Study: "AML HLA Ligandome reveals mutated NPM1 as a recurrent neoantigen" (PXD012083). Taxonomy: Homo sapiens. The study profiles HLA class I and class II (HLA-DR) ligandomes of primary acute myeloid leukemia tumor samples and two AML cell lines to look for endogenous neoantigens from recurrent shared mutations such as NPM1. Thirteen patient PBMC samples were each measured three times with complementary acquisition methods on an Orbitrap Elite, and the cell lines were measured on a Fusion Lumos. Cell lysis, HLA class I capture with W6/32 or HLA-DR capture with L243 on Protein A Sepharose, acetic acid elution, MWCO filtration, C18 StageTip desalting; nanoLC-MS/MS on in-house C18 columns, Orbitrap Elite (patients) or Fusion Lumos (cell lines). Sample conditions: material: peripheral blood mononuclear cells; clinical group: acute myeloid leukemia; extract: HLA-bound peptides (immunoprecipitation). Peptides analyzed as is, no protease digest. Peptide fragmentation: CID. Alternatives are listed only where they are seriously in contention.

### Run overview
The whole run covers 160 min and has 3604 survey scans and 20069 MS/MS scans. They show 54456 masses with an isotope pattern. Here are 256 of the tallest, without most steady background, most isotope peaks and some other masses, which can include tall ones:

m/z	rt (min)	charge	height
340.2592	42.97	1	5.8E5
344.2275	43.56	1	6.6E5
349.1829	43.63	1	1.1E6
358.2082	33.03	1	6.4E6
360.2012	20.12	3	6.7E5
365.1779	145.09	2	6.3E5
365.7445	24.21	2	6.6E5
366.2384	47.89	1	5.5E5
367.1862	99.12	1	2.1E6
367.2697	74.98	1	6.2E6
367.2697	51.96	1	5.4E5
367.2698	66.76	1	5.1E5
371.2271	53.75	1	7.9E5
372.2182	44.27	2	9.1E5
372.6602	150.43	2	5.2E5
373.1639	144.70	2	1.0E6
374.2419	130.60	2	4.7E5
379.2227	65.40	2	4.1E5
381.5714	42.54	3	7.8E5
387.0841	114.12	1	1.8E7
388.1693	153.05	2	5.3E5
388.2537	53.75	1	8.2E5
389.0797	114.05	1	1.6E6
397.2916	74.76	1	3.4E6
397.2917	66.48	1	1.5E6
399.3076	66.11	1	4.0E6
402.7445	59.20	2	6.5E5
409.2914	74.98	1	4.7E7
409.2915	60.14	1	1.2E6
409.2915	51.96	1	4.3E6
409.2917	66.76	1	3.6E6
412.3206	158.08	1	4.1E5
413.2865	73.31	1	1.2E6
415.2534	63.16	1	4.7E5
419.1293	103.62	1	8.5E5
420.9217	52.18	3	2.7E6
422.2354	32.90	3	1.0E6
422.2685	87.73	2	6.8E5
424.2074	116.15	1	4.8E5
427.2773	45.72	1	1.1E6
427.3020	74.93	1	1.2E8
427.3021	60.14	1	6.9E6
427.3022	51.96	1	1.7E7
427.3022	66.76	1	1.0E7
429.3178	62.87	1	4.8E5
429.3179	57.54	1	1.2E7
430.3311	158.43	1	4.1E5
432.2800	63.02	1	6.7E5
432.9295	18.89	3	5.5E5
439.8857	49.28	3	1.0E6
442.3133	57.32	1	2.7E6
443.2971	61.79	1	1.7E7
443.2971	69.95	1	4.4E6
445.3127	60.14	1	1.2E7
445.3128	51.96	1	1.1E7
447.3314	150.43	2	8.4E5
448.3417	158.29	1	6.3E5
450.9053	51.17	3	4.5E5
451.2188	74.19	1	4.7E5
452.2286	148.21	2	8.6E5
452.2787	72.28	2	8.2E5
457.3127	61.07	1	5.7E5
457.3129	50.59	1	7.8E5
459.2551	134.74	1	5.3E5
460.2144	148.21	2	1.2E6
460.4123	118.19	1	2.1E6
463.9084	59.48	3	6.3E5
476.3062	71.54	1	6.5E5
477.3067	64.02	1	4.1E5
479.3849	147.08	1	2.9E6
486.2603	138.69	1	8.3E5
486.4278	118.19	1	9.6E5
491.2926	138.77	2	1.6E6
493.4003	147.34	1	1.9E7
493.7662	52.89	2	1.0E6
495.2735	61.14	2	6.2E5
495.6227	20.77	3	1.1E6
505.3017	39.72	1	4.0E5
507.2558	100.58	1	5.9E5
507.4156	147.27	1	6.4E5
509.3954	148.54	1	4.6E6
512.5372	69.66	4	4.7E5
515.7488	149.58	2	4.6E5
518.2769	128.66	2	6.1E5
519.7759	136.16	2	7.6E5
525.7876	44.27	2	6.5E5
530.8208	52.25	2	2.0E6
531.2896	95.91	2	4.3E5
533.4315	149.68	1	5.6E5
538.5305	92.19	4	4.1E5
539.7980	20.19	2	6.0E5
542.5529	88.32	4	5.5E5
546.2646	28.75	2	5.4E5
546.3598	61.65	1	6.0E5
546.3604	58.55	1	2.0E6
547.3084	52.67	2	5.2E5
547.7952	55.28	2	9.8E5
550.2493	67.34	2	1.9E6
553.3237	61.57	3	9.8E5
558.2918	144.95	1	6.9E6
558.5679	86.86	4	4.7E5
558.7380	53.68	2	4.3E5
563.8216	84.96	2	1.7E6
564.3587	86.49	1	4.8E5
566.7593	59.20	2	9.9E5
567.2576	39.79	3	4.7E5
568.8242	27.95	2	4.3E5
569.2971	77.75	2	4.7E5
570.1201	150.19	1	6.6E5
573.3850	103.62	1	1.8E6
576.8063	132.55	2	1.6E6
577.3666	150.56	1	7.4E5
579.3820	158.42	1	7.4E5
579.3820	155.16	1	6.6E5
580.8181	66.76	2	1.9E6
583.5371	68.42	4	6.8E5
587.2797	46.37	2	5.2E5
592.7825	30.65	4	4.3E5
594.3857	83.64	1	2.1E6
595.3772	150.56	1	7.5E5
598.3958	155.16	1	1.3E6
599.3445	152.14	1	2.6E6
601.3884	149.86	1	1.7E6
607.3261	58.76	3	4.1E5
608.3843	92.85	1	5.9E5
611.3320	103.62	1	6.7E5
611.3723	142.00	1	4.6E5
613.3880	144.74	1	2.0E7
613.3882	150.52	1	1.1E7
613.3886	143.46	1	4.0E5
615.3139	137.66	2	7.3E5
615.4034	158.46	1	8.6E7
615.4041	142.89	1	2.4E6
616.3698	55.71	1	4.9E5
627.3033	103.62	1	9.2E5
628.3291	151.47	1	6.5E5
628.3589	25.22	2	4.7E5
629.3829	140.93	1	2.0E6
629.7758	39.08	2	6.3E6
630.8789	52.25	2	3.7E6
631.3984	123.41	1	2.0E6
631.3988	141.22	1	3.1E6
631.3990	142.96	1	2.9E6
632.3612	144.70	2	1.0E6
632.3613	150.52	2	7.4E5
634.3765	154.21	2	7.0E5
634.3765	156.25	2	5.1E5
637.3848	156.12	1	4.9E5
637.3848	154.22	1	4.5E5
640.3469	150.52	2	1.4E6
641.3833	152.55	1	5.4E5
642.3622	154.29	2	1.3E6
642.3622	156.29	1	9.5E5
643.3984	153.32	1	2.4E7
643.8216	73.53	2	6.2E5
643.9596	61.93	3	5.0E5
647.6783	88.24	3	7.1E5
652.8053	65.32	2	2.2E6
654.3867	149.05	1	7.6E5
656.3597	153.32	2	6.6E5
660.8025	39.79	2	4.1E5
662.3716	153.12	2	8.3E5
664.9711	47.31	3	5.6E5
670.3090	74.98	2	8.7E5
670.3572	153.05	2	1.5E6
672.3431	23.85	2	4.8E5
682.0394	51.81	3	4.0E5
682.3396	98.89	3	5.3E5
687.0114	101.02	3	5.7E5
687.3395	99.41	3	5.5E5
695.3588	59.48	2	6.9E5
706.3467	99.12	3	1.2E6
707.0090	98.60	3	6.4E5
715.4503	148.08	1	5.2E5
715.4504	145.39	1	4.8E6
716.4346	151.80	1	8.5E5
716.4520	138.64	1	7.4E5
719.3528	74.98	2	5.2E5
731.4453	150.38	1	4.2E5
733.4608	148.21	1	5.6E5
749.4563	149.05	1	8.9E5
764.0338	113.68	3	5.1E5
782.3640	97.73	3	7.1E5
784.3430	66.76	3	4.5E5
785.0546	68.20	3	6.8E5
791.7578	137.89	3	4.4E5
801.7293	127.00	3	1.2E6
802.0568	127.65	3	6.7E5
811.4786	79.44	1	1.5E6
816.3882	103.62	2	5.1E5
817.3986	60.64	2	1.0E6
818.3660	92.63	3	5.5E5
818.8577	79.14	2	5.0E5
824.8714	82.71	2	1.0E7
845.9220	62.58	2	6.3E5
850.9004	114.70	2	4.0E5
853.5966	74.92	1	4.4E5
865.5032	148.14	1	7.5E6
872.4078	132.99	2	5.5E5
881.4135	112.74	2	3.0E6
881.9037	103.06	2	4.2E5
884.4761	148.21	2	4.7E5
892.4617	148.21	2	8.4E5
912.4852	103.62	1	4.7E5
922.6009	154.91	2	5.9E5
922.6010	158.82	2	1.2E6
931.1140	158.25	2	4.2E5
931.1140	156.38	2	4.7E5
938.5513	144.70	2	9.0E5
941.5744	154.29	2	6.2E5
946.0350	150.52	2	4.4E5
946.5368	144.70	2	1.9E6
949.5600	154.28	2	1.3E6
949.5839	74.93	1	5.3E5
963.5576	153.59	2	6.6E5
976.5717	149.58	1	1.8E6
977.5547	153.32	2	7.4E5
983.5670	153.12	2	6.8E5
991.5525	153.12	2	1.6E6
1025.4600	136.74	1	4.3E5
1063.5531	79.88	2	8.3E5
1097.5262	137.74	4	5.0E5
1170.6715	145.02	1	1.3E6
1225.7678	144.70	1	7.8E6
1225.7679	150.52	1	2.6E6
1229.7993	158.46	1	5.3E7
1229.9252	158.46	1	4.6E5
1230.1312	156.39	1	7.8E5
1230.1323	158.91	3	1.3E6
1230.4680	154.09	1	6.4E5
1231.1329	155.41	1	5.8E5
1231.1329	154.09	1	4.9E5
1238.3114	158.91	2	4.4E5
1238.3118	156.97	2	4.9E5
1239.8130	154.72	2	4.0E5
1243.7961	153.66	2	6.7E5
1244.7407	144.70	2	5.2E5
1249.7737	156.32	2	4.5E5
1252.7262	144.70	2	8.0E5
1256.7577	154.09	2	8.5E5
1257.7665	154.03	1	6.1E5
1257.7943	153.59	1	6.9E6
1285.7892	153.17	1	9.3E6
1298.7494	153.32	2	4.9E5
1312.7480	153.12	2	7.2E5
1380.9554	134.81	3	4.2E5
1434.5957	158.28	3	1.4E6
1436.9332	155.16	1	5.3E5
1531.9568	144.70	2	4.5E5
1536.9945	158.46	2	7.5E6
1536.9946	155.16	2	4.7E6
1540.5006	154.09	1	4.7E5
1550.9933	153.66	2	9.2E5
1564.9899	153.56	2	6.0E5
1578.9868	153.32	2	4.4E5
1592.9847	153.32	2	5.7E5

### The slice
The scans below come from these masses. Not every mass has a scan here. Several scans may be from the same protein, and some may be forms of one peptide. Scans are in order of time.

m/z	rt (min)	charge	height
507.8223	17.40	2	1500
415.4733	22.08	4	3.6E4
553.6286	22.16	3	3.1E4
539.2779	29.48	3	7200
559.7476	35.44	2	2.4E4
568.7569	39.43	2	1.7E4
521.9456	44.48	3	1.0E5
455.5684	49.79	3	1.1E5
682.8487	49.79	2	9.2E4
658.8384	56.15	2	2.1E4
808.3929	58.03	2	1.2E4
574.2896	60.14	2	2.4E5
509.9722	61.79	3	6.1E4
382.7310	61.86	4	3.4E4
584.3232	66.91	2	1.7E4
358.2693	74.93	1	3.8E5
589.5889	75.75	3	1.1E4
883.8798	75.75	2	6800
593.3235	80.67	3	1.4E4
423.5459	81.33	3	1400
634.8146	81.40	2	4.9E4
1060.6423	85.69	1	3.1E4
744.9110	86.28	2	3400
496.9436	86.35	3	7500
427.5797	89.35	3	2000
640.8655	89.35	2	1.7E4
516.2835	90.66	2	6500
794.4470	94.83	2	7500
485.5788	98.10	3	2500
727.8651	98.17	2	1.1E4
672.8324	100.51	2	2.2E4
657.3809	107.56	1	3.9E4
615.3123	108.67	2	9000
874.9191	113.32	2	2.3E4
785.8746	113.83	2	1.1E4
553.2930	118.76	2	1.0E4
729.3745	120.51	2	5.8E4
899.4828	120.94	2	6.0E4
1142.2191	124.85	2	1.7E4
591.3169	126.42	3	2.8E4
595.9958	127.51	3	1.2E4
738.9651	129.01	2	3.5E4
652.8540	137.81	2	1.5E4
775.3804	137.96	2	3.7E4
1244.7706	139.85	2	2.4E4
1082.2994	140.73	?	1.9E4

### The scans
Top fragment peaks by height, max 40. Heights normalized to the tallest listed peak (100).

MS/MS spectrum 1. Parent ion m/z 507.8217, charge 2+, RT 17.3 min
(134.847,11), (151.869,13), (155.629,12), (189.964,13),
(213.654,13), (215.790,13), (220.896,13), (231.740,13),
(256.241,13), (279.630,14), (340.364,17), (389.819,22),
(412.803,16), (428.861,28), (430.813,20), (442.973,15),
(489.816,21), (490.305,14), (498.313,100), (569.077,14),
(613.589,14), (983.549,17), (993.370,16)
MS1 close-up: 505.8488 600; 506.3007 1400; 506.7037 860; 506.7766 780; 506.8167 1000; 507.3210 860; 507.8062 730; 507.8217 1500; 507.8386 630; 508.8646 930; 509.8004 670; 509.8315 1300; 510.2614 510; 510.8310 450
First choice: not identified

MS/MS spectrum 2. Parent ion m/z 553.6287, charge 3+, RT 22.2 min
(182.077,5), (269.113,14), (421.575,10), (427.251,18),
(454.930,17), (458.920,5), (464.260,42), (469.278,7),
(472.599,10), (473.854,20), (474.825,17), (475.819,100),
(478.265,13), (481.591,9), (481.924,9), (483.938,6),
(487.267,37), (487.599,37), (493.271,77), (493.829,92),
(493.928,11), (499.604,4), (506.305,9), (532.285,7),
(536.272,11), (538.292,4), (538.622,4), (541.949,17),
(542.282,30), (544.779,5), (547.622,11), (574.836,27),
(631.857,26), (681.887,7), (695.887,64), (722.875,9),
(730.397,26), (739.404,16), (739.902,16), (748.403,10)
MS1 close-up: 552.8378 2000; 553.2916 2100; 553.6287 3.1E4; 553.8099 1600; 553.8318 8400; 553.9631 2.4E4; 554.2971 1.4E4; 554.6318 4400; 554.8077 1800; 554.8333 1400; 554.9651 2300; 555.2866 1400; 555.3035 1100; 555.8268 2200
First choice: TLKQRRVEHNQSY, probability 99%
From: Lamina-associated polypeptide 2, isoforms beta/gamma (TMPO, P42167)
Fragment annotation: 269.113: y_2, 506.305: b_8^2, 547.622: precursor-H2O^3, 574.836: b_9^2, 631.857: b_10^2, 695.887: b_11^2, 722.875: y_11^2, 730.397: b_12-H2O^2, 739.404: b_12^2, 739.902: b_12^2+i

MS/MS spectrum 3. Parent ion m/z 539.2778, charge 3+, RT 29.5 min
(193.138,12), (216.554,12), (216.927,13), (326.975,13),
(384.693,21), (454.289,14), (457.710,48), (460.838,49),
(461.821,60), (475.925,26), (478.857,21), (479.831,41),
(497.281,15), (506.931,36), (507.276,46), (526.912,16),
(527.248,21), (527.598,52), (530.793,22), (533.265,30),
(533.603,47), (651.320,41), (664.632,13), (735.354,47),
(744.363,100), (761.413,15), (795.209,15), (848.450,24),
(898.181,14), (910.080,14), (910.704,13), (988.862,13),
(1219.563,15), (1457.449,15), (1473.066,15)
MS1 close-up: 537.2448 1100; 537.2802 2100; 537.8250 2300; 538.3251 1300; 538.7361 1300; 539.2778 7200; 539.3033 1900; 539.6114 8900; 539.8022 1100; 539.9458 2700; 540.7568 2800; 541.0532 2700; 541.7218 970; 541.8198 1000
First choice: KWTSQHSNTQTLGK, probability 90%
From: La-related protein 1 (LARP1, Q6PKG0)
Fragment annotation: 384.693: b_6^2, 527.248: b_9-NH3^2, 533.265: precursor-H2O^3, 533.603: precursor-NH3^3, 651.320: y_12^2, 735.354: b_13^2, 744.363: y_13^2, 761.413: y_7, 848.450: y_8

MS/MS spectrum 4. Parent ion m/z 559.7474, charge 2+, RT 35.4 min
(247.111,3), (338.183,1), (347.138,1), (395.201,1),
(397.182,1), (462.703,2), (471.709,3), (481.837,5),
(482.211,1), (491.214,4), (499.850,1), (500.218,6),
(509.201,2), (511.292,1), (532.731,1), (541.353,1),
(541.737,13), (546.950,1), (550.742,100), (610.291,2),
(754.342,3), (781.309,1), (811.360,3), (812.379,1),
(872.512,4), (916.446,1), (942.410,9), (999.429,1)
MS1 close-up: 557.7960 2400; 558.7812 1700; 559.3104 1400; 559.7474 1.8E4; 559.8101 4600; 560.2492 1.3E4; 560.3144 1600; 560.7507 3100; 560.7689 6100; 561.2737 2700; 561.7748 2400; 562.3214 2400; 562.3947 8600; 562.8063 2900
First choice: HSLGGGTGSGMGT, probability 99%
From: Tubulin beta chain (TUBB, P07437) (or a close relative)
Fragment annotation: 338.183: b_3, 347.138: y_4-H2O, 395.201: b_4, 397.182: b_10-H2O^2, 462.703: b_11-H2O^2, 471.709: b_11^2, 491.214: b_12-H2O^2, 500.218: b_12^2, 509.201: y_6, 550.742: precursor-H2O^2, 610.291: b_7, 754.342: b_9, 781.309: y_10, 811.360: b_10, 942.410: b_11, 999.429: b_12

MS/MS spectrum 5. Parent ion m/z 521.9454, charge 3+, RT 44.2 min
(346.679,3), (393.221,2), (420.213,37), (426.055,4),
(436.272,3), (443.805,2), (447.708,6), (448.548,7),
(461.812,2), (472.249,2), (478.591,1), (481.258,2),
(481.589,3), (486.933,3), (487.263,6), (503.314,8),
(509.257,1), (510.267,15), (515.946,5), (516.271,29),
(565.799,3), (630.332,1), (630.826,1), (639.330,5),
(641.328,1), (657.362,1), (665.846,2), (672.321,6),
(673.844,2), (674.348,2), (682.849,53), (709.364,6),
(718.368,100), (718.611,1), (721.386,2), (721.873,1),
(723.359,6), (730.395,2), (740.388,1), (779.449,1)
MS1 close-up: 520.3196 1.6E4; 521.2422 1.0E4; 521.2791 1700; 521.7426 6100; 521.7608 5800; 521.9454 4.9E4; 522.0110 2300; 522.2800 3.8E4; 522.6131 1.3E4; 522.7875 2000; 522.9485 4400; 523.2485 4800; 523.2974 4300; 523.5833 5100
First choice: KASFLRAQERAAES, probability 90%
From: Large ribosomal subunit protein uL18 (RPL5, P46777)
Fragment annotation: 509.257: y_9^2, 515.946: precursor-H2O^3, 516.271: precursor-NH3^3, 565.799: y_10^2, 630.332: y_11-H2O^2, 630.826: y_11-NH3^2, 639.330: y_11^2, 673.844: y_12-H2O^2, 674.348: y_12-H2O^2+i, 682.849: y_12^2, 709.364: y_13-H2O^2, 718.368: y_13^2, 721.386: b_13-NH3^2

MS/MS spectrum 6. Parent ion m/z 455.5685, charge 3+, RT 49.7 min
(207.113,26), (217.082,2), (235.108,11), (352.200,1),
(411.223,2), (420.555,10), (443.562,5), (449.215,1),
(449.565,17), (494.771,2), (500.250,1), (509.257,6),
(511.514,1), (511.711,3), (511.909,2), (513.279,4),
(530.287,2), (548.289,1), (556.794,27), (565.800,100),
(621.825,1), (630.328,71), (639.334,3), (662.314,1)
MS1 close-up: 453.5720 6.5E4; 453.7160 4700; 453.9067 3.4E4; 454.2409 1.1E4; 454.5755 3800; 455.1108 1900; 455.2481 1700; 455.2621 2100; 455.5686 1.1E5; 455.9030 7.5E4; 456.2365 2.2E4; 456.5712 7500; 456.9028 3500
First choice: SFLRAQERAAES, probability 99%
From: Large ribosomal subunit protein uL18 (RPL5, P46777)
Fragment annotation: 207.113: a_2, 217.082: y_2-H2O, 235.108: b_2, 352.200: b_6^2, 449.565: precursor-H2O^3, 494.771: b_8^2, 500.250: y_9-H2O^2, 509.257: y_9^2, 530.287: b_9^2, 630.328: b_11^2, 639.334: y_11^2, 662.314: y_6

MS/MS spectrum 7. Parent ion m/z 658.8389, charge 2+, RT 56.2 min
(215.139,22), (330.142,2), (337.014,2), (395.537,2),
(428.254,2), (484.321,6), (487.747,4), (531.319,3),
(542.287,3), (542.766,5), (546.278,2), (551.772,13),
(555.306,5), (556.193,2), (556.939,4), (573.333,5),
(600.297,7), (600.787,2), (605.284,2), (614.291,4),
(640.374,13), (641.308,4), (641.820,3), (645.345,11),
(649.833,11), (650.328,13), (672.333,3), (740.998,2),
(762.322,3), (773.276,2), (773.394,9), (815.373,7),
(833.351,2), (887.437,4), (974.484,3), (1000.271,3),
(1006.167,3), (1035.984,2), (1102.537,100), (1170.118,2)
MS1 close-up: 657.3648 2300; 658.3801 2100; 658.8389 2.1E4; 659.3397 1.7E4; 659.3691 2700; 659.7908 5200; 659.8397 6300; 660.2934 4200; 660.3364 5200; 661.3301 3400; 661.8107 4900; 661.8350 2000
First choice: RGGGAFVQNSQPV, probability 99%
From: Kinesin-1 heavy chain (KIF5B, P33176)
Fragment annotation: 215.139: y_2, 330.142: internal-QNS, 487.747: b_10^2, 542.766: b_11-H2O^2, 546.278: b_6, 551.772: b_11^2, 600.297: b_12^2, 645.345: b_7, 649.833: precursor-H2O^2, 650.328: precursor-NH3^2, 672.333: y_6, 773.394: b_8, 887.437: b_9, 974.484: b_10, 1102.537: b_11

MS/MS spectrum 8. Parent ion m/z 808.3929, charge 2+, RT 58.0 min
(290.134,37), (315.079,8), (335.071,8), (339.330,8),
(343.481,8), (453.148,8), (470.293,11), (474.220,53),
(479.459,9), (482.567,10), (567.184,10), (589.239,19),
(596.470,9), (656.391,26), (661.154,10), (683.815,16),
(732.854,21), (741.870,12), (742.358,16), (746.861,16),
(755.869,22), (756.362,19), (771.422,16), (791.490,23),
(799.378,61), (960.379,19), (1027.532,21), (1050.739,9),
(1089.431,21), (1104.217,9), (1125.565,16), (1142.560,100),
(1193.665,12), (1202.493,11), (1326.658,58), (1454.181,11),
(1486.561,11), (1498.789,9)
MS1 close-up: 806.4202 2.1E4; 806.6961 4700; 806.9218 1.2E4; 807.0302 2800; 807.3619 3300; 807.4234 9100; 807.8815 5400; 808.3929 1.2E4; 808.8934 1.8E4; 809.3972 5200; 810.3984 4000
First choice: KATLLEDQQDPSPSS, probability 99%
From: Echinoderm microtubule-associated protein-like 4 (EML4, Q9HC35)
Fragment annotation: 290.134: y_3, 474.220: y_5, 589.239: y_6, 656.391: b_6, 746.861: b_14-H2O^2, 755.869: b_14^2, 771.422: b_7, 799.378: precursor-H2O^2, 960.379: y_9, 1027.532: b_9, 1089.431: y_10, 1125.565: b_10-NH3, 1142.560: b_10, 1326.658: b_12

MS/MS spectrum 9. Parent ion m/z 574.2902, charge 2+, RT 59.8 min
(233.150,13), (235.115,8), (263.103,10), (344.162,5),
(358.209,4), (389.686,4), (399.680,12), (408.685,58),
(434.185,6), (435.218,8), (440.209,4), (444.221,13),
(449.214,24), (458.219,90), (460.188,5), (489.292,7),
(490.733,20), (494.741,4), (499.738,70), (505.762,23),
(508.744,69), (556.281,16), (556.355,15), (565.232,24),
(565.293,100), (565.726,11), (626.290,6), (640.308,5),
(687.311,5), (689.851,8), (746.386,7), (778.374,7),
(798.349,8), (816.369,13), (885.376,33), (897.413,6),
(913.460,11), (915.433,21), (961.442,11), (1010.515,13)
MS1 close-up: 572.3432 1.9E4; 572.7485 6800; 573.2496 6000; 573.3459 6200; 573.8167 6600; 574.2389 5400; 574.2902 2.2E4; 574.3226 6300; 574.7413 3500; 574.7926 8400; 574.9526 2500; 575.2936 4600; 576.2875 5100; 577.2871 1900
First choice: HPLHEWICL, probability 65%
From: Nebulin (NEB, P20929), if the peptide is right
Fragment annotation: 499.738: b_8-H2O^2, 505.762: y_8^2, 508.744: b_8^2, 565.293: precursor-H2O^2, 913.460: b_7, 1010.515: y_8

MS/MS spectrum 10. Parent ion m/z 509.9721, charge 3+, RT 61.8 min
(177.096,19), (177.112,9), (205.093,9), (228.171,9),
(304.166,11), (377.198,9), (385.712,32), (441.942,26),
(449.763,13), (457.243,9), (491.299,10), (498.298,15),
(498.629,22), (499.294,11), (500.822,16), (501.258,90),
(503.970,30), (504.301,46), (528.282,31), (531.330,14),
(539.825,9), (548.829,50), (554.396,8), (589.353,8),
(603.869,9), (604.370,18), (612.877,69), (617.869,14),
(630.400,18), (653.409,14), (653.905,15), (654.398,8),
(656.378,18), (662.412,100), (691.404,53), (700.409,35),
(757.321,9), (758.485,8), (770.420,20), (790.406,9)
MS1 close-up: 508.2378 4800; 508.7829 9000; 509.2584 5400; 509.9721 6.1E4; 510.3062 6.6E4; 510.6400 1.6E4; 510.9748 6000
First choice: GFVKVVKNKAYFK, probability 99%
From: Large ribosomal subunit protein uL18 (RPL5, P46777)
Fragment annotation: 228.171: internal-VK, 304.166: b_3, 377.198: y_6-NH3^2, 385.712: y_6^2, 441.942: y_11^3, 449.763: y_7^2, 457.243: y_3, 499.294: y_8^2, 500.822: b_9^2, 503.970: precursor-H2O^3, 504.301: precursor-NH3^3, 528.282: y_4, 531.330: b_5, 548.829: y_9^2, 604.370: y_10-NH3^2, 612.877: y_10^2, 617.869: b_11^2, 630.400: b_6, 653.905: y_11-NH3^2, 656.378: y_5, 662.412: y_11^2, 691.404: b_12^2, 758.485: b_7, 770.420: y_6

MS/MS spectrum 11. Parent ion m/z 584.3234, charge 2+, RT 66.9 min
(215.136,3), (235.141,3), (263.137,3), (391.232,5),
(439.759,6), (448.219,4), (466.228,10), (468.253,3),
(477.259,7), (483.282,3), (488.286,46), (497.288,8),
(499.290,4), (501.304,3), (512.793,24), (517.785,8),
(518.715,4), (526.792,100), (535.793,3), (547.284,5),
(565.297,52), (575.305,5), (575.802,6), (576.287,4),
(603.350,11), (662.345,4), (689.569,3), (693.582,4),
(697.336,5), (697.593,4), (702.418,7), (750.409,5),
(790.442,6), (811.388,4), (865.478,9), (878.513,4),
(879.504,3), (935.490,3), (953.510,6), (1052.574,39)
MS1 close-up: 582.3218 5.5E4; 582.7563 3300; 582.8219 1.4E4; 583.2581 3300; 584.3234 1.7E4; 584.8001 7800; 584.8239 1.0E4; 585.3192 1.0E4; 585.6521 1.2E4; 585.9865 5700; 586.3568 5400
First choice: SSKYVPKYVP, probability 99%
From: Lamina-associated polypeptide 2, isoforms beta/gamma (TMPO, P42167)
Fragment annotation: 215.136: y_2, 235.141: internal-YV-CO, 263.137: internal-YV, 391.232: internal-KYV, 448.219: b_4-H2O, 466.228: b_4, 468.253: b_8-H2O^2, 477.259: b_8^2, 488.286: y_4-H2O, 497.288: y_8^2, 517.785: b_9-H2O^2, 526.792: b_9^2, 547.284: b_5-H2O, 565.297: b_5, 575.802: precursor-NH3^2, 603.350: y_5, 662.345: b_6, 702.418: y_6, 790.442: b_7, 865.478: y_7, 935.490: b_8-H2O, 953.510: b_8, 1052.574: b_9

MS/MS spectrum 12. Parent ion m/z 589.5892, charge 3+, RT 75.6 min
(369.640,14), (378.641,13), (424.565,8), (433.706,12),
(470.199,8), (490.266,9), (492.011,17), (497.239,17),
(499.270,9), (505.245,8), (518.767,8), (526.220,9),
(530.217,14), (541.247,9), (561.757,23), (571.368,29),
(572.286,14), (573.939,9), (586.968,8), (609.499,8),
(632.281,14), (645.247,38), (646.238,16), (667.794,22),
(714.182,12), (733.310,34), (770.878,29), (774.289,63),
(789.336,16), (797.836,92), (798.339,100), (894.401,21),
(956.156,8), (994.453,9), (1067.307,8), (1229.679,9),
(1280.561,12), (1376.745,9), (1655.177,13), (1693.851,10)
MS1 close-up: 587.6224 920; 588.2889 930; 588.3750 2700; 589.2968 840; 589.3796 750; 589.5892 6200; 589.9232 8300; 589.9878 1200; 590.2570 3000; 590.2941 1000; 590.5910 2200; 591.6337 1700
First choice: TAEMAKDFVEDDTTHG, probability 99%
From: Structural maintenance of chromosomes protein 3 (SMC3, Q9UQE7)
Fragment annotation: 378.641: y_7-H2O^2, 490.266: internal-KDFV, 497.239: b_9^2, 530.217: y_5, 561.757: b_10^2, 632.281: y_11^2, 645.247: y_6, 667.794: y_12^2, 733.310: y_13^2, 774.289: y_7, 789.336: y_14-NH3^2, 797.836: y_14^2, 798.339: y_14^2+i, 894.401: b_8

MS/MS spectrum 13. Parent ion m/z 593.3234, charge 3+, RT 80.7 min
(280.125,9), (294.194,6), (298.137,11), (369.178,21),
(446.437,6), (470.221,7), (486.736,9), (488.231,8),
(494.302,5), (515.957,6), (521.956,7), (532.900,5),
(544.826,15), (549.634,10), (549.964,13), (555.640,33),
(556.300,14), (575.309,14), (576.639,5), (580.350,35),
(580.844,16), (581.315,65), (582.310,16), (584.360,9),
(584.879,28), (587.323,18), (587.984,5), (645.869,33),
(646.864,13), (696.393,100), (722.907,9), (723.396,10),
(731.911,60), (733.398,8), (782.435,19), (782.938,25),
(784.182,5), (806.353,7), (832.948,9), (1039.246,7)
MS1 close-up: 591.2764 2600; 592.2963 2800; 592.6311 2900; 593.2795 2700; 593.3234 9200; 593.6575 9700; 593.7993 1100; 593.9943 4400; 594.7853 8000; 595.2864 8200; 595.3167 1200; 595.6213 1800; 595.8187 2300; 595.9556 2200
First choice: (+42.01)-ATTATMATSGSARKRLL, probability 99%
From: Eukaryotic initiation factor 4A-III (EIF4A3, P38919)
Fragment annotation: 298.137: b_3-H2O, 369.178: b_4-H2O, 470.221: b_5-H2O, 488.231: b_5, 494.302: y_9^2, 521.956: y_15^3, 544.826: y_10^2, 555.640: y_16^3, 580.350: y_11^2, 587.323: precursor-H2O^3, 645.869: y_12^2, 696.393: y_13^2, 722.907: y_14-H2O^2, 723.396: y_14-NH3^2, 731.911: y_14^2, 782.435: y_15^2, 782.938: y_15^2+i, 832.948: y_16^2

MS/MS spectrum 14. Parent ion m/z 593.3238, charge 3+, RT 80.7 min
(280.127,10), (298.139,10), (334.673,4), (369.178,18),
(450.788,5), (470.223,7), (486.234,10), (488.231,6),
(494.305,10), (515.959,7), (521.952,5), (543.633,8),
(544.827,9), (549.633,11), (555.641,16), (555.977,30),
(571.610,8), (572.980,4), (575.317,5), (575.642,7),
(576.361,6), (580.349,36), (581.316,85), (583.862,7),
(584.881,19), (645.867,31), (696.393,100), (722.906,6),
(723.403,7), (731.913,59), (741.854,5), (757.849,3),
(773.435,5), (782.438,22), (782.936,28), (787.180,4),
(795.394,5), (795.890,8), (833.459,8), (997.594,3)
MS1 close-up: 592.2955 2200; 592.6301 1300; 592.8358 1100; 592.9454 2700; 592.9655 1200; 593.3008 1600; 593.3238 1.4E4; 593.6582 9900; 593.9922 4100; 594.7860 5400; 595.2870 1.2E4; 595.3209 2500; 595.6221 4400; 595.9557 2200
Same precursor as scan 13 and at about the same time. Recurring here: scan 13's y_9^2, y_10^2, y_11^2, y_12^2, y_13^2, y_14^2, y_15^2 and y_16^3.
First choice: (+42.01)-ATTATMATSGSARKRLL, probability 99%
From: Eukaryotic initiation factor 4A-III (EIF4A3, P38919)
Fragment annotation: 298.139: b_3-H2O, 369.178: b_4-H2O, 450.788: y_8^2, 470.223: b_5-H2O, 488.231: b_5, 494.305: y_9^2, 544.827: y_10^2, 555.641: y_16^3, 555.977: y_16^3+i, 580.349: y_11^2, 645.867: y_12^2, 696.393: y_13^2, 722.906: y_14-H2O^2, 723.403: y_14-NH3^2, 731.913: y_14^2, 773.435: y_15-H2O^2, 782.438: y_15^2, 782.936: y_15^2+i

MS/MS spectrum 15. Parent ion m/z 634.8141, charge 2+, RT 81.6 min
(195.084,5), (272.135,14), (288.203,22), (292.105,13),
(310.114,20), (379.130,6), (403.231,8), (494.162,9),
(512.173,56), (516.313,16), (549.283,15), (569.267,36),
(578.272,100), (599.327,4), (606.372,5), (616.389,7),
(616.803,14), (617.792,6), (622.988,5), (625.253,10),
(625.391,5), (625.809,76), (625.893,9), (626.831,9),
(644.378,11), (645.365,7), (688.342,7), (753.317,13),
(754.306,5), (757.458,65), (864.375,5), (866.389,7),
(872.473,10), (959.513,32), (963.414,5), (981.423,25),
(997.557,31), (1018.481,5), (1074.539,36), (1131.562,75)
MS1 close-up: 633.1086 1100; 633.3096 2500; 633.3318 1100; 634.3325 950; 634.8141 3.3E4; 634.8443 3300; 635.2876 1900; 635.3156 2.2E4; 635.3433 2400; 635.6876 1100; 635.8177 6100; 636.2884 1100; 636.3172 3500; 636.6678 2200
First choice: HGDSDLQLDRI, probability 99%
From: Tubulin beta chain (TUBB, P07437)
Fragment annotation: 195.084: b_2, 272.135: internal-DR, 288.203: y_2, 292.105: b_3-H2O, 310.114: b_3, 379.130: b_4-H2O, 403.231: y_3, 494.162: b_5-H2O, 512.173: b_5, 516.313: y_4, 569.267: b_10^2, 625.253: b_6, 625.809: precursor-H2O^2, 644.378: y_5, 753.317: b_7, 757.458: y_6, 866.389: b_8, 872.473: y_7, 959.513: y_8, 963.414: b_9-H2O, 981.423: b_9, 1074.539: y_9, 1131.562: y_10

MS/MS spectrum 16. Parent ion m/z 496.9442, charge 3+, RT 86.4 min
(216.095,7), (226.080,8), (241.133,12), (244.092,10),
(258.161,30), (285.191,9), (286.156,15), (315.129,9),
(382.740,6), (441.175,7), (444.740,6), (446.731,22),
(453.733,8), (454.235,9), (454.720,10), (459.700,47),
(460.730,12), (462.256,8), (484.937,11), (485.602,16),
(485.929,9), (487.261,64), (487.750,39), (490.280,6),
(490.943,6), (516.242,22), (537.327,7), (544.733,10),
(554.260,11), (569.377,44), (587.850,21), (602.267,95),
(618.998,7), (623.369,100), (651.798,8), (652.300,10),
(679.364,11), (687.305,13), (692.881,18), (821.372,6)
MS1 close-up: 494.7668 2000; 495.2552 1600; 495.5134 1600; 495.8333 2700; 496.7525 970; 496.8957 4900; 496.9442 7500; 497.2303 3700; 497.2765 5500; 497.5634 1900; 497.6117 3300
First choice: NEATGGKYVPRAIL, probability 90%
From: Tubulin beta chain (TUBB, P07437)
Fragment annotation: 216.095: a_2, 226.080: b_2-H2O, 244.092: b_2, 285.191: y_5^2, 315.129: b_3, 460.730: b_9^2, 490.943: precursor-H2O^3, 537.327: y_10^2, 569.377: y_5, 587.850: y_11^2, 623.369: y_12^2, 679.364: b_13^2, 821.372: b_8

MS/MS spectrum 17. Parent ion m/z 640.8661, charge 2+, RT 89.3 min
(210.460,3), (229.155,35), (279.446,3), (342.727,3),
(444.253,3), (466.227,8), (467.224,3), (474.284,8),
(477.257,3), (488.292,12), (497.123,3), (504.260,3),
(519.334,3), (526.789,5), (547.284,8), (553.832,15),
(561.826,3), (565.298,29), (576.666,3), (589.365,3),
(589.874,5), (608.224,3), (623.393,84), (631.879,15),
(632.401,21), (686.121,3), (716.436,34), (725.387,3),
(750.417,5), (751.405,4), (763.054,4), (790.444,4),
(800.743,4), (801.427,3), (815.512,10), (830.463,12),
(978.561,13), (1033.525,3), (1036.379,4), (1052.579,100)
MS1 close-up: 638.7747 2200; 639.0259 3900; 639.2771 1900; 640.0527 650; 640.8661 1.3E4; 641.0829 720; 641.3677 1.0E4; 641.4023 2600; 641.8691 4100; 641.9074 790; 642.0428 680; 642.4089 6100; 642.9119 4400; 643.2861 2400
Relative to scan 11, the neutral mass is about 113.09 Da heavier. Recurring here: scan 11's b_4, b_5, b_7, b_8^2, b_9 and b_9^2. Shifted by that mass, divided by the ion's charge: scan 11's y_5 to 716.436 (y_6 here), y_6 to 815.512 (y_7 here), y_7 to 978.561 (y_8 here), y_8^2 to 553.832 (y_9^2 here).
First choice: SSKYVPKYVPL, probability 99%
From: Lamina-associated polypeptide 2, isoforms beta/gamma (TMPO, P42167)
Fragment annotation: 229.155: y_2, 466.227: b_4, 477.257: b_8^2, 526.789: b_9^2, 547.284: b_5-H2O, 553.832: y_9^2, 565.298: b_5, 716.436: y_6, 790.444: b_7, 815.512: y_7, 978.561: y_8, 1052.579: b_9

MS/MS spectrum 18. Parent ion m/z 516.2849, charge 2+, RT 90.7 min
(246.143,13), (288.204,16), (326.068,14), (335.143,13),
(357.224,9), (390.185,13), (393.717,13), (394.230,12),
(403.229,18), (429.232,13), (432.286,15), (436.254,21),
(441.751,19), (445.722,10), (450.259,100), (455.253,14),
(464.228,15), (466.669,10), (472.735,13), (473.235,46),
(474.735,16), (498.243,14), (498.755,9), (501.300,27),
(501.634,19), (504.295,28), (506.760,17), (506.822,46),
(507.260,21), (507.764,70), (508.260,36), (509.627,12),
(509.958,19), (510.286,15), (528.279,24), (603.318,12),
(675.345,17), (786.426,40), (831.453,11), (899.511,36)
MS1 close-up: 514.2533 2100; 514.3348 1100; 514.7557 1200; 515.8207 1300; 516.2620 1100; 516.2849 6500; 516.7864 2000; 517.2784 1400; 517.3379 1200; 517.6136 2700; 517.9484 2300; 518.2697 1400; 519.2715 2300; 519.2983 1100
First choice: SLRFPGQLN, probability 99%
From: Tubulin beta-3 chain (TUBB3, Q13509) (or a close relative)
Fragment annotation: 246.143: y_2, 357.224: b_3, 393.717: b_7^2, 441.751: b_8-NH3^2, 450.259: b_8^2, 504.295: b_4, 528.279: y_5, 675.345: y_6, 786.426: b_7, 831.453: y_7, 899.511: b_8

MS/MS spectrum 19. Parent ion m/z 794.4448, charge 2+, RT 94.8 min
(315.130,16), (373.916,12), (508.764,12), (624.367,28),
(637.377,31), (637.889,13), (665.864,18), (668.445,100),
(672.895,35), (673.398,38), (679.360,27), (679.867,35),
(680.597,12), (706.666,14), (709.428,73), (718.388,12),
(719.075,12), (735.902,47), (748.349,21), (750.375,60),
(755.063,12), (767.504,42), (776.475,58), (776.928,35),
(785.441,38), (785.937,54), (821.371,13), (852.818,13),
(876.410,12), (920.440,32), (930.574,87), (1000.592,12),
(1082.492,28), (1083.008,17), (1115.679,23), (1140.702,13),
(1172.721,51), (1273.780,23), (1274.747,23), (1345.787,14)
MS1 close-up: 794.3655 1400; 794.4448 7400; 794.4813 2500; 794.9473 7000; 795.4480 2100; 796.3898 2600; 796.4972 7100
Against scan 16, the neutral mass is about 99.06 Da heavier. The peaks in common include that scan's b_3, b_8 and b_13^2. Moved by the same mass, divided by the ion's charge: scan 16's y_5 to 668.445 (y_6 here), y_11^2 to 637.377 (y_12^2 here), y_12^2 to 672.895 (y_13^2 here).
First choice: NEATGGKYVPRAILV, probability 99%
From: Tubulin beta chain (TUBB, P07437)
Fragment annotation: 315.130: b_3, 637.377: y_12^2, 668.445: y_6, 672.895: y_13^2, 673.398: y_13^2+i, 679.360: b_13^2, 679.867: b_13^2+i, 735.902: b_14^2, 767.504: y_7, 785.441: precursor-H2O^2, 785.937: precursor-NH3^2, 821.371: b_8, 920.440: b_9, 930.574: y_8, 1115.679: y_10, 1172.721: y_11, 1273.780: y_12

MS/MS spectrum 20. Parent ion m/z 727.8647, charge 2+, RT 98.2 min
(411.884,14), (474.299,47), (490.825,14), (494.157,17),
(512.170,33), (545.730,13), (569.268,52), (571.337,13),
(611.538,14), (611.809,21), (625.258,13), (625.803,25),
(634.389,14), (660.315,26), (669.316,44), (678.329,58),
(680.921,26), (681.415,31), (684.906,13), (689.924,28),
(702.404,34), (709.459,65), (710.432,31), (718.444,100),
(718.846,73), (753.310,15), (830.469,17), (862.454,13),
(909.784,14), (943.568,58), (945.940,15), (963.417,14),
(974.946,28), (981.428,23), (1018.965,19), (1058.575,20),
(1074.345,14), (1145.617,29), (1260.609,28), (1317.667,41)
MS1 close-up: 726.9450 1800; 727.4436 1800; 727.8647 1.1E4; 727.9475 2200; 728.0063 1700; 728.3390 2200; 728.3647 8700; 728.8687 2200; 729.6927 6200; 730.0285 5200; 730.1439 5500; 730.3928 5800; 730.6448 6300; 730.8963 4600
Against scan 15, the neutral mass is about 186.10 Da heavier. The peaks in common include that scan's b_5, b_6, b_7, b_9 and b_10^2. Moved by the same mass: that scan's y_2 to 474.299 (y_4 here), y_4 to 702.404 (y_6 here), y_5 to 830.469 (y_7 here), y_6 to 943.568 (y_8 here), y_7 to 1058.575 (y_9 here).
First choice: HGDSDLQLDRISV, probability 99%
From: Tubulin beta chain (TUBB, P07437)
Fragment annotation: 474.299: y_4, 494.157: b_5-H2O, 512.170: b_5, 569.268: b_10^2, 625.258: b_6, 625.803: b_11^2, 660.315: b_12-H2O^2, 669.316: b_12^2, 702.404: y_6, 718.846: precursor-H2O^2, 753.310: b_7, 830.469: y_7, 943.568: y_8, 963.417: b_9-H2O, 981.428: b_9, 1058.575: y_9, 1145.617: y_10, 1317.667: y_12

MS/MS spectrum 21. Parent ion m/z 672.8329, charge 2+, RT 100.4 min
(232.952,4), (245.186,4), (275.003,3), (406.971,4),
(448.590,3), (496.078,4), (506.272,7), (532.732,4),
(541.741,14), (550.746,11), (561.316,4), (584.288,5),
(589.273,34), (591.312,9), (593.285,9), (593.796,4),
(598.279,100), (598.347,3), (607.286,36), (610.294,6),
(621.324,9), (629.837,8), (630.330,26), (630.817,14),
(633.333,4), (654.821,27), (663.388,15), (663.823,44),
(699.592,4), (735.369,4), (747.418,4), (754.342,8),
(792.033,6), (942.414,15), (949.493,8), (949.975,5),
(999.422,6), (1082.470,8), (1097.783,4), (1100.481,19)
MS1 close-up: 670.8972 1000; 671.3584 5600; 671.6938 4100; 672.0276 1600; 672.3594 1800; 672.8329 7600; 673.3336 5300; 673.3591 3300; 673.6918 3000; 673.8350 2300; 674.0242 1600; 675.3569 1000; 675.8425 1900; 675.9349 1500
Compared with scan 4, this peptide measures about 226.17 Da heavier. Shared peaks include that scan's b_7, b_9, b_11 and b_12. Shifted by that mass: that scan's y_6 to 735.369 (y_8 here).
First choice: HSLGGGTGSGMGTLL, probability 90%
From: Tubulin beta chain (TUBB, P07437) (or a close relative)
Fragment annotation: 245.186: y_2, 541.741: b_13-H2O^2, 550.746: b_13^2, 591.312: y_6, 598.279: b_14-H2O^2, 607.286: b_14^2, 610.294: b_7, 663.823: precursor-H2O^2, 735.369: y_8, 754.342: b_9, 942.414: b_11, 999.422: b_12, 1082.470: b_13-H2O, 1100.481: b_13

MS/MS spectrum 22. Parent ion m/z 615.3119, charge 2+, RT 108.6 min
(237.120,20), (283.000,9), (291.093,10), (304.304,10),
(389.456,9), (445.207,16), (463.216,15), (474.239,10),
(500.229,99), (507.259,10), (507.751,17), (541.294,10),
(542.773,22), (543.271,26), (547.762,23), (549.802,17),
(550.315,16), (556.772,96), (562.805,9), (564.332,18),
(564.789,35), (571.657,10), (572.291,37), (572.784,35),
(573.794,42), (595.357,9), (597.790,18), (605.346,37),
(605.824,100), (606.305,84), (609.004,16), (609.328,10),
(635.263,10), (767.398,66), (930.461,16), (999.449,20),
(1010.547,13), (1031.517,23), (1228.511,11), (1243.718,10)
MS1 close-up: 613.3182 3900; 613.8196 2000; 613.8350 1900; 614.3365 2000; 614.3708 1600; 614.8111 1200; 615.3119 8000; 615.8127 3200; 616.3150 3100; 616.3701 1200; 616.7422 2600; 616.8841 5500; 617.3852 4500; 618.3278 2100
First choice: TPTYGDLNHLV, probability 99%
From: Tubulin beta chain (TUBB, P07437) (or a close relative)
Fragment annotation: 445.207: b_4-H2O, 463.216: b_4, 500.229: b_9^2, 507.259: y_9-H2O^2, 507.751: y_9-NH3^2, 547.762: b_10-H2O^2, 556.772: b_10^2, 564.789: y_10^2, 595.357: y_5, 606.305: precursor-H2O^2, 635.263: b_6, 767.398: y_7, 930.461: y_8, 999.449: b_9, 1031.517: y_9

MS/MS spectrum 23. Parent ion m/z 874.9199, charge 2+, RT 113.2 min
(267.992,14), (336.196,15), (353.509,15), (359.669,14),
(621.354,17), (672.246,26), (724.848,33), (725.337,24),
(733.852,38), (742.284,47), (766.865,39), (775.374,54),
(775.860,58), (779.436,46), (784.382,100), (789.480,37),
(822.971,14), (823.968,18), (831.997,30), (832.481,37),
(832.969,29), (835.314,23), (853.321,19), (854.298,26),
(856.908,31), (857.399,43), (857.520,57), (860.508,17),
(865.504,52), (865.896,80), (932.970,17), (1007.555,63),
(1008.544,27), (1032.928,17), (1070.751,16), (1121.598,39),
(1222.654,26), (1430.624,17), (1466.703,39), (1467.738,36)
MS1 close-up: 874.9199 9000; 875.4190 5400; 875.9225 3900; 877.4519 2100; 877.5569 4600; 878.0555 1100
First choice: TLSVHQLVENTDETY, probability 90%
From: Tubulin beta chain (TUBB, P07437) (or a close relative)
Fragment annotation: 724.848: b_13-H2O^2, 725.337: b_13-NH3^2, 733.852: b_13^2, 742.284: y_6, 775.374: b_14-H2O^2, 775.860: b_14-NH3^2, 779.436: b_7, 784.382: b_14^2, 853.321: y_7-H2O, 854.298: y_7-NH3, 860.508: b_8-H2O, 1007.555: b_9, 1121.598: b_10, 1222.654: b_11, 1430.624: y_12-NH3, 1466.703: b_13

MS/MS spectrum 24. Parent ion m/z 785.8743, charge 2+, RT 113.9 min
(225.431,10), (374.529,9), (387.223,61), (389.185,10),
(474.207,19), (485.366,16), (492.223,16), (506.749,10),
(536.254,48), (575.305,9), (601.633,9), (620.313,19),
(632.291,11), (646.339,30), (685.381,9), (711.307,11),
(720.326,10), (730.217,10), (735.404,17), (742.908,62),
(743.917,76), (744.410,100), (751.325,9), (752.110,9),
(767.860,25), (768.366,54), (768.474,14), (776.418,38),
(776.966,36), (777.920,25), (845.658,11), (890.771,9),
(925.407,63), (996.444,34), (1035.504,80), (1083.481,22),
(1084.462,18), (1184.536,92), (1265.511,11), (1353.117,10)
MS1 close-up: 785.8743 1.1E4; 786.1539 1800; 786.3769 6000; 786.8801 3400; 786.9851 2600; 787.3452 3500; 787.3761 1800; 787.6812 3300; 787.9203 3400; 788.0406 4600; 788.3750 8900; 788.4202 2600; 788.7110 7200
First choice: KEMFPYEASTPTGI, probability 99%
From: Lamina-associated polypeptide 2, isoforms beta/gamma (TMPO, P42167)
Fragment annotation: 387.223: y_4, 389.185: b_3, 536.254: b_4, 575.305: y_6, 632.291: b_11-H2O^2, 646.339: y_7, 720.326: b_13^2, 925.407: b_7, 996.444: b_8, 1035.504: y_10, 1083.481: b_9, 1184.536: b_10

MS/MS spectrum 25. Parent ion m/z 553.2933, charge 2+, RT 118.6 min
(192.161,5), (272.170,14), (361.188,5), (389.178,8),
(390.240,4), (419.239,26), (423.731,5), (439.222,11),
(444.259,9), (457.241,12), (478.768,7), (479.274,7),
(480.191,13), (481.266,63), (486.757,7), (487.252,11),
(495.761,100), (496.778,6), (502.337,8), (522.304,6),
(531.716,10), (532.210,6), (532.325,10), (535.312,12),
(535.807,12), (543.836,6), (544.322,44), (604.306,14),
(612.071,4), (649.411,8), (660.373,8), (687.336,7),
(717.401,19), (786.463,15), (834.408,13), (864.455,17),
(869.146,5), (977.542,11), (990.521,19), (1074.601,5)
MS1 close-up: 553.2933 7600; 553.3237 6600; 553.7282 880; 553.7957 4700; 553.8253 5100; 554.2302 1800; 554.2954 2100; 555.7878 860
First choice: SGPFGQIFRP, probability 50% or SGPFGQLFRP, probability 50%
I/L variants: identical fragment masses.
From: Tubulin beta chain (TUBB, P07437) (or a close relative)
Fragment annotation for the first candidate: 272.170: y_2, 361.188: a_4, 389.178: b_4, 419.239: y_3, 481.266: y_8^2, 486.757: b_9-H2O^2, 487.252: b_9-NH3^2, 495.761: b_9^2, 532.325: y_4, 660.373: y_5, 687.336: b_7, 717.401: y_6, 834.408: b_8, 990.521: b_9

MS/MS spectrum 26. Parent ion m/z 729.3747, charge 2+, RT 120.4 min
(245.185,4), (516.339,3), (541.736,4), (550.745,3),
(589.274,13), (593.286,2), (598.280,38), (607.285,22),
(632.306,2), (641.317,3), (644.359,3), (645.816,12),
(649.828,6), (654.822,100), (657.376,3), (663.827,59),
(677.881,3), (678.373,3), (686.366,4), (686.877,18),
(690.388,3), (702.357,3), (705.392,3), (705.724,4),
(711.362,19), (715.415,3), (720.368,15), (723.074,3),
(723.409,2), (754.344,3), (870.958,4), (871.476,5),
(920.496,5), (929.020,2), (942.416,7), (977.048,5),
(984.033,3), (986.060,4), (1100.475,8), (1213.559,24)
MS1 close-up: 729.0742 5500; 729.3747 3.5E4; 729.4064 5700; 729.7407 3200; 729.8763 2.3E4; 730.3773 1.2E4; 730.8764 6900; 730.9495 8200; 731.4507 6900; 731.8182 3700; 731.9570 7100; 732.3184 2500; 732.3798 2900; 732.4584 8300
First choice: HSLGGGTGSGMGTLLI, probability 45% or HSLGGGTGSGMGTLLL, probability 45%
I/L variants: identical fragment masses.
From: Tubulin beta chain (TUBB, P07437) (or a close relative)
Fragment annotation for the first candidate: 245.185: y_2, 516.339: y_5, 541.736: b_13-H2O^2, 550.745: b_13^2, 598.280: b_14-H2O^2, 607.285: b_14^2, 654.822: b_15-H2O^2, 663.827: b_15^2, 720.368: precursor-H2O^2, 754.344: b_9, 942.416: b_11, 1100.475: b_13, 1213.559: b_14

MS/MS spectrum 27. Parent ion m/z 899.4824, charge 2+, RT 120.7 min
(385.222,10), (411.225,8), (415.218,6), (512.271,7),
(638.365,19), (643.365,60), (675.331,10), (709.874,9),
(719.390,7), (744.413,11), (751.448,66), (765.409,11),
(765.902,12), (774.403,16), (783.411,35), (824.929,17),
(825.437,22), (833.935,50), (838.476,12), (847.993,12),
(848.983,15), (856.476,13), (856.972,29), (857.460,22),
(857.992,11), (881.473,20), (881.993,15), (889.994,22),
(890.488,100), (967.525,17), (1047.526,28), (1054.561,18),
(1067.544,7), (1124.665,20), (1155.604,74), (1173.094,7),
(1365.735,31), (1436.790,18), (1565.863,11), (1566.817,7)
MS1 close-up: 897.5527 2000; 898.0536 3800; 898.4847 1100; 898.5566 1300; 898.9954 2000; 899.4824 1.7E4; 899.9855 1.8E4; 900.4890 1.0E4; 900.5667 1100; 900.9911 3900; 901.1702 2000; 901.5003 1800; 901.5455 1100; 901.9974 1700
First choice: RIDGPVISESTPIAETI, probability 99%
From: Lamina-associated polypeptide 2, isoforms beta/gamma (TMPO, P42167)
Fragment annotation: 385.222: b_3, 411.225: b_8-NH3^2, 415.218: y_4-H2O, 512.271: internal-PIAET, 638.365: b_6, 643.365: y_6, 709.874: b_14-H2O^2, 744.413: y_7, 751.448: b_7, 774.403: b_15-H2O^2, 783.411: b_15^2, 824.929: b_16-H2O^2, 825.437: b_16-NH3^2, 833.935: b_16^2, 838.476: b_8, 890.488: precursor-H2O^2, 967.525: b_9, 1047.526: y_10, 1054.561: b_10, 1155.604: b_11, 1365.735: b_13, 1436.790: b_14

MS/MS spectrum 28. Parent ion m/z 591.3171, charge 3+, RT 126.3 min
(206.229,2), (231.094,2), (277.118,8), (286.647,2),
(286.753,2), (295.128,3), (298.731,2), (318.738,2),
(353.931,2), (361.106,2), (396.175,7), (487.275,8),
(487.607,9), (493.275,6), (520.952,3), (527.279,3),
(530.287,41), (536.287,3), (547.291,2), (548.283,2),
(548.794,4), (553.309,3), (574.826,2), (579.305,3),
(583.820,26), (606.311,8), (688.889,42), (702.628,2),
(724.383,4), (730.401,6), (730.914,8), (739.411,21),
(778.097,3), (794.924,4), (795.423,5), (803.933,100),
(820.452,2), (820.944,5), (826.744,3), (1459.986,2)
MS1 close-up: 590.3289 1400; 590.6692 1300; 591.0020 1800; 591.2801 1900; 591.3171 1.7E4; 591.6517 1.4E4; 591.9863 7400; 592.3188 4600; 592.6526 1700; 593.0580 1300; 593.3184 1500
First choice: TGNFKHASPILPITEF, probability 90%
From: Lamina-associated polypeptide 2, isoforms beta/gamma (TMPO, P42167)
Fragment annotation: 277.118: y_2-H2O, 295.128: y_2, 396.175: y_3, 527.279: b_10^2, 548.283: b_5, 583.820: b_11^2, 606.311: y_5, 688.889: b_13^2, 730.401: b_14-H2O^2, 739.411: b_14^2, 794.924: b_15-H2O^2, 795.423: b_15-NH3^2, 803.933: b_15^2

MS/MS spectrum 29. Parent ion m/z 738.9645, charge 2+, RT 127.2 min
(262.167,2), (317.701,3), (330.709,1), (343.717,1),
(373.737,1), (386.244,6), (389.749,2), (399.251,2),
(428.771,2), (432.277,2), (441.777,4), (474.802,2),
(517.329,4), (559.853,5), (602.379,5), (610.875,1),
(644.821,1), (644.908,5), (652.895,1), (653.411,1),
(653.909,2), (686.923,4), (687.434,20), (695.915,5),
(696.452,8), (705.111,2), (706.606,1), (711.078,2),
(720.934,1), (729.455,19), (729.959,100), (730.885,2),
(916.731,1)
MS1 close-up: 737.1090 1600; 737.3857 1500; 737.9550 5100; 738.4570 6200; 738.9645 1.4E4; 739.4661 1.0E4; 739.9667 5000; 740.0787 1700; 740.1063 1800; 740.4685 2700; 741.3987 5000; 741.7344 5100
First choice: unknown

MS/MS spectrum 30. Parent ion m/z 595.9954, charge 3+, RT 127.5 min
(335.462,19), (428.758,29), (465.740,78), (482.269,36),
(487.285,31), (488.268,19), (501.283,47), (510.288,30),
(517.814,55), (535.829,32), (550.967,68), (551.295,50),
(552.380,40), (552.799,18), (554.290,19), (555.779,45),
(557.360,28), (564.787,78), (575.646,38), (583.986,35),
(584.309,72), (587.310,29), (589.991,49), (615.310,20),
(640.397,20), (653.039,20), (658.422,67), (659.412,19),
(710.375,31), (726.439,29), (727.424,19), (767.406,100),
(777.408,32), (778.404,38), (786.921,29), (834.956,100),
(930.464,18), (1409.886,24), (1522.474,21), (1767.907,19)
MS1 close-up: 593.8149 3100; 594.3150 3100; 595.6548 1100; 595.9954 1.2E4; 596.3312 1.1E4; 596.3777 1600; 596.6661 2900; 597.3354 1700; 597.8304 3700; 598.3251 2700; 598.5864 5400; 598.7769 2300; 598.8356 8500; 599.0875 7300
Relative to scan 22, the neutral mass is about 556.36 Da heavier. Shared peaks include that scan's y_7, y_8 and y_10^2. Moved by the same mass, divided by the ion's charge: scan 22's b_9^2 to 778.404 (b_14^2 here), b_10^2 to 834.956 (b_15^2 here).
First choice: TLKLTTPTYGDLNHLV, probability 99%
From: Tubulin beta chain (TUBB, P07437) (or a close relative)
Fragment annotation: 428.758: b_8^2, 465.740: y_8^2, 482.269: y_4, 501.283: b_9-H2O^2, 510.288: b_9^2, 555.779: y_10-H2O^2, 557.360: b_5, 564.787: y_10^2, 587.310: b_11-H2O^2, 589.991: precursor-H2O^3, 615.310: y_11^2, 640.397: b_6-H2O, 658.422: b_6, 710.375: y_6, 767.406: y_7, 777.408: y_14-H2O^2, 778.404: b_14^2, 834.956: b_15^2, 930.464: y_8

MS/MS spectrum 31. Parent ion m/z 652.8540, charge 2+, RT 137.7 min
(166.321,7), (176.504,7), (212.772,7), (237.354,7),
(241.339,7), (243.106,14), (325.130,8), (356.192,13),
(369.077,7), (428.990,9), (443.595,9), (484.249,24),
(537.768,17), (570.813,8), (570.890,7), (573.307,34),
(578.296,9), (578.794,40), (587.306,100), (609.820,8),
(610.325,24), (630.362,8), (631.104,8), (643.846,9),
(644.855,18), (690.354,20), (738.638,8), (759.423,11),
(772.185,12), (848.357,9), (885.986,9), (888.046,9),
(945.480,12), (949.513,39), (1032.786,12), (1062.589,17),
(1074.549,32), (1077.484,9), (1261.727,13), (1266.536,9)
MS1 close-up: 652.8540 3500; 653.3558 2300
First choice: NQIGAKFWEVI, probability 99%
From: Tubulin beta chain (TUBB, P07437) (or a close relative)
Fragment annotation: 243.106: b_2, 356.192: b_3, 484.249: b_5, 537.768: b_9^2, 578.296: b_10-H2O^2, 578.794: b_10-NH3^2, 587.306: b_10^2, 643.846: precursor-H2O^2, 759.423: b_7, 945.480: b_8, 949.513: y_8, 1062.589: y_9, 1074.549: b_9

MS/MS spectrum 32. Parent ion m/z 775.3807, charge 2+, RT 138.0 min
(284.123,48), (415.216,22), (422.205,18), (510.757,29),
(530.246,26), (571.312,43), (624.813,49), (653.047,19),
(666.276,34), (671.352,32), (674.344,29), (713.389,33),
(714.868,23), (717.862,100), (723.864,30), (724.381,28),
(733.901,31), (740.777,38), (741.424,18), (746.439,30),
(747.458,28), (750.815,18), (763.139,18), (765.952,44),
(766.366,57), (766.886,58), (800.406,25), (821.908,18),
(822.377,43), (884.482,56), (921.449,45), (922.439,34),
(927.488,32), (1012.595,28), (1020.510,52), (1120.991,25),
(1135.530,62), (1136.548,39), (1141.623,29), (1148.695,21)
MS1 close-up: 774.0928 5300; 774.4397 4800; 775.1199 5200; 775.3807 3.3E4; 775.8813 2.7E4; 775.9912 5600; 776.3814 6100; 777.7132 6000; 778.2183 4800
First choice: DSVLDVVRKEAESC, probability 99%
From: Tubulin beta chain (TUBB, P07437) (or a close relative)
Fragment annotation: 284.123: b_3-H2O, 415.216: b_4, 510.757: y_9^2, 530.246: b_5, 571.312: b_10^2, 624.813: y_11^2, 666.276: y_6, 671.352: b_12^2, 674.344: y_12^2, 714.868: b_13^2, 717.862: y_13^2, 766.366: precursor-H2O^2, 822.377: y_7, 884.482: b_8, 921.449: y_8, 1020.510: y_9, 1135.530: y_10, 1141.623: b_10

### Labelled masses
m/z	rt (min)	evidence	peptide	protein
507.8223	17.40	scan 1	unknown	-
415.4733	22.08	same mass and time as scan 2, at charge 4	TLKQRRVEHNQSY	TMPO
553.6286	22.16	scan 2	TLKQRRVEHNQSY	TMPO
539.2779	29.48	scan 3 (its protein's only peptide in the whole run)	KWTSQHSNTQTLGK	LARP1 (rests on one peptide)
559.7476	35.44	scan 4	HSLGGGTGSGMGT	TUBB (or a close relative)
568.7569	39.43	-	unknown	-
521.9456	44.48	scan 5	KASFLRAQERAAES	RPL5
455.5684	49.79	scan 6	SFLRAQERAAES	RPL5
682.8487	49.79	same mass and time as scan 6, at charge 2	SFLRAQERAAES	RPL5
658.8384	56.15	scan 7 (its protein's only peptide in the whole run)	RGGGAFVQNSQPV	KIF5B (rests on one peptide)
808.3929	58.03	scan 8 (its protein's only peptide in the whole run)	KATLLEDQQDPSPSS	EML4 (rests on one peptide)
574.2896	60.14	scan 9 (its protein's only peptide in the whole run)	HPLHEWICL (uncertain)	NEB, if the peptide is right (rests on one peptide)
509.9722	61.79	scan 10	GFVKVVKNKAYFK	RPL5
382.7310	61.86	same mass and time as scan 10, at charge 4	GFVKVVKNKAYFK	RPL5
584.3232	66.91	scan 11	SSKYVPKYVP	TMPO
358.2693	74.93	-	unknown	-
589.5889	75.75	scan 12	TAEMAKDFVEDDTTHG	SMC3
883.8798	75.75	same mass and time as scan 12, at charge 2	TAEMAKDFVEDDTTHG	SMC3
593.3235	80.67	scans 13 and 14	(+42.01)-ATTATMATSGSARKRLL	EIF4A3
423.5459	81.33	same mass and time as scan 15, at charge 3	HGDSDLQLDRI	TUBB
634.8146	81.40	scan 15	HGDSDLQLDRI	TUBB
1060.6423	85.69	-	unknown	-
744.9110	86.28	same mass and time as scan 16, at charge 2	NEATGGKYVPRAIL	TUBB
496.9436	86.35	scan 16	NEATGGKYVPRAIL	TUBB
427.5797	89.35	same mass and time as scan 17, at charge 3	SSKYVPKYVPL	TMPO
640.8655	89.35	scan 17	SSKYVPKYVPL	TMPO
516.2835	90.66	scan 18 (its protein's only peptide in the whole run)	SLRFPGQLN	TUBB3 (or a close relative) (rests on one peptide)
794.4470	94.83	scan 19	NEATGGKYVPRAILV	TUBB
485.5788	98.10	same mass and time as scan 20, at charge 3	HGDSDLQLDRISV	TUBB
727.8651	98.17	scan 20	HGDSDLQLDRISV	TUBB
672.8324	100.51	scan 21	HSLGGGTGSGMGTLL	TUBB (or a close relative)
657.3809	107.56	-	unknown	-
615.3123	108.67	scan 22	TPTYGDLNHLV	TUBB (or a close relative)
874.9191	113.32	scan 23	TLSVHQLVENTDETY	TUBB (or a close relative)
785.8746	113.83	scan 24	KEMFPYEASTPTGI	TMPO
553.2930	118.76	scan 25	SGPFGQIFRP (I or L uncertain)	TUBB (or a close relative)
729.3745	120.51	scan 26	HSLGGGTGSGMGTLLI (I or L uncertain)	TUBB (or a close relative)
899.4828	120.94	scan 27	RIDGPVISESTPIAETI	TMPO
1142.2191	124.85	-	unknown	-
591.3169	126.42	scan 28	TGNFKHASPILPITEF	TMPO
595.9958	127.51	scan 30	TLKLTTPTYGDLNHLV	TUBB (or a close relative)
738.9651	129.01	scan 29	unknown	-
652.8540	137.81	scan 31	NQIGAKFWEVI	TUBB (or a close relative)
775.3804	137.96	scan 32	DSVLDVVRKEAESC	TUBB (or a close relative)
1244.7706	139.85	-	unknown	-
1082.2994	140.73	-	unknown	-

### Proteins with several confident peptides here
- Scans 2, 11, 17, 24, 27 and 28: 6 peptides of Lamina-associated polypeptide 2, isoforms beta/gamma (TMPO, P42167). These scans cover residues 211-223, 269-285, 299-314, 346-359 and 387-397 of its 454 residues.
- Scans 4, 15, 16, 19, 20, 21, 22, 23, 25, 26, 30, 31 and 32: 13 peptides of Tubulin beta chain (TUBB, P07437). These scans cover residues 14-24, 37-49, 52-66, 78-87, 114-127, 137-152, 186-200 and 214-229 of its 444 residues. 9 of the peptides could also come from a close relative.
- Scans 5, 6 and 10: 3 peptides of Large ribosomal subunit protein uL18 (RPL5, P46777). These scans cover residues 2-14 and 284-297 of its 297 residues.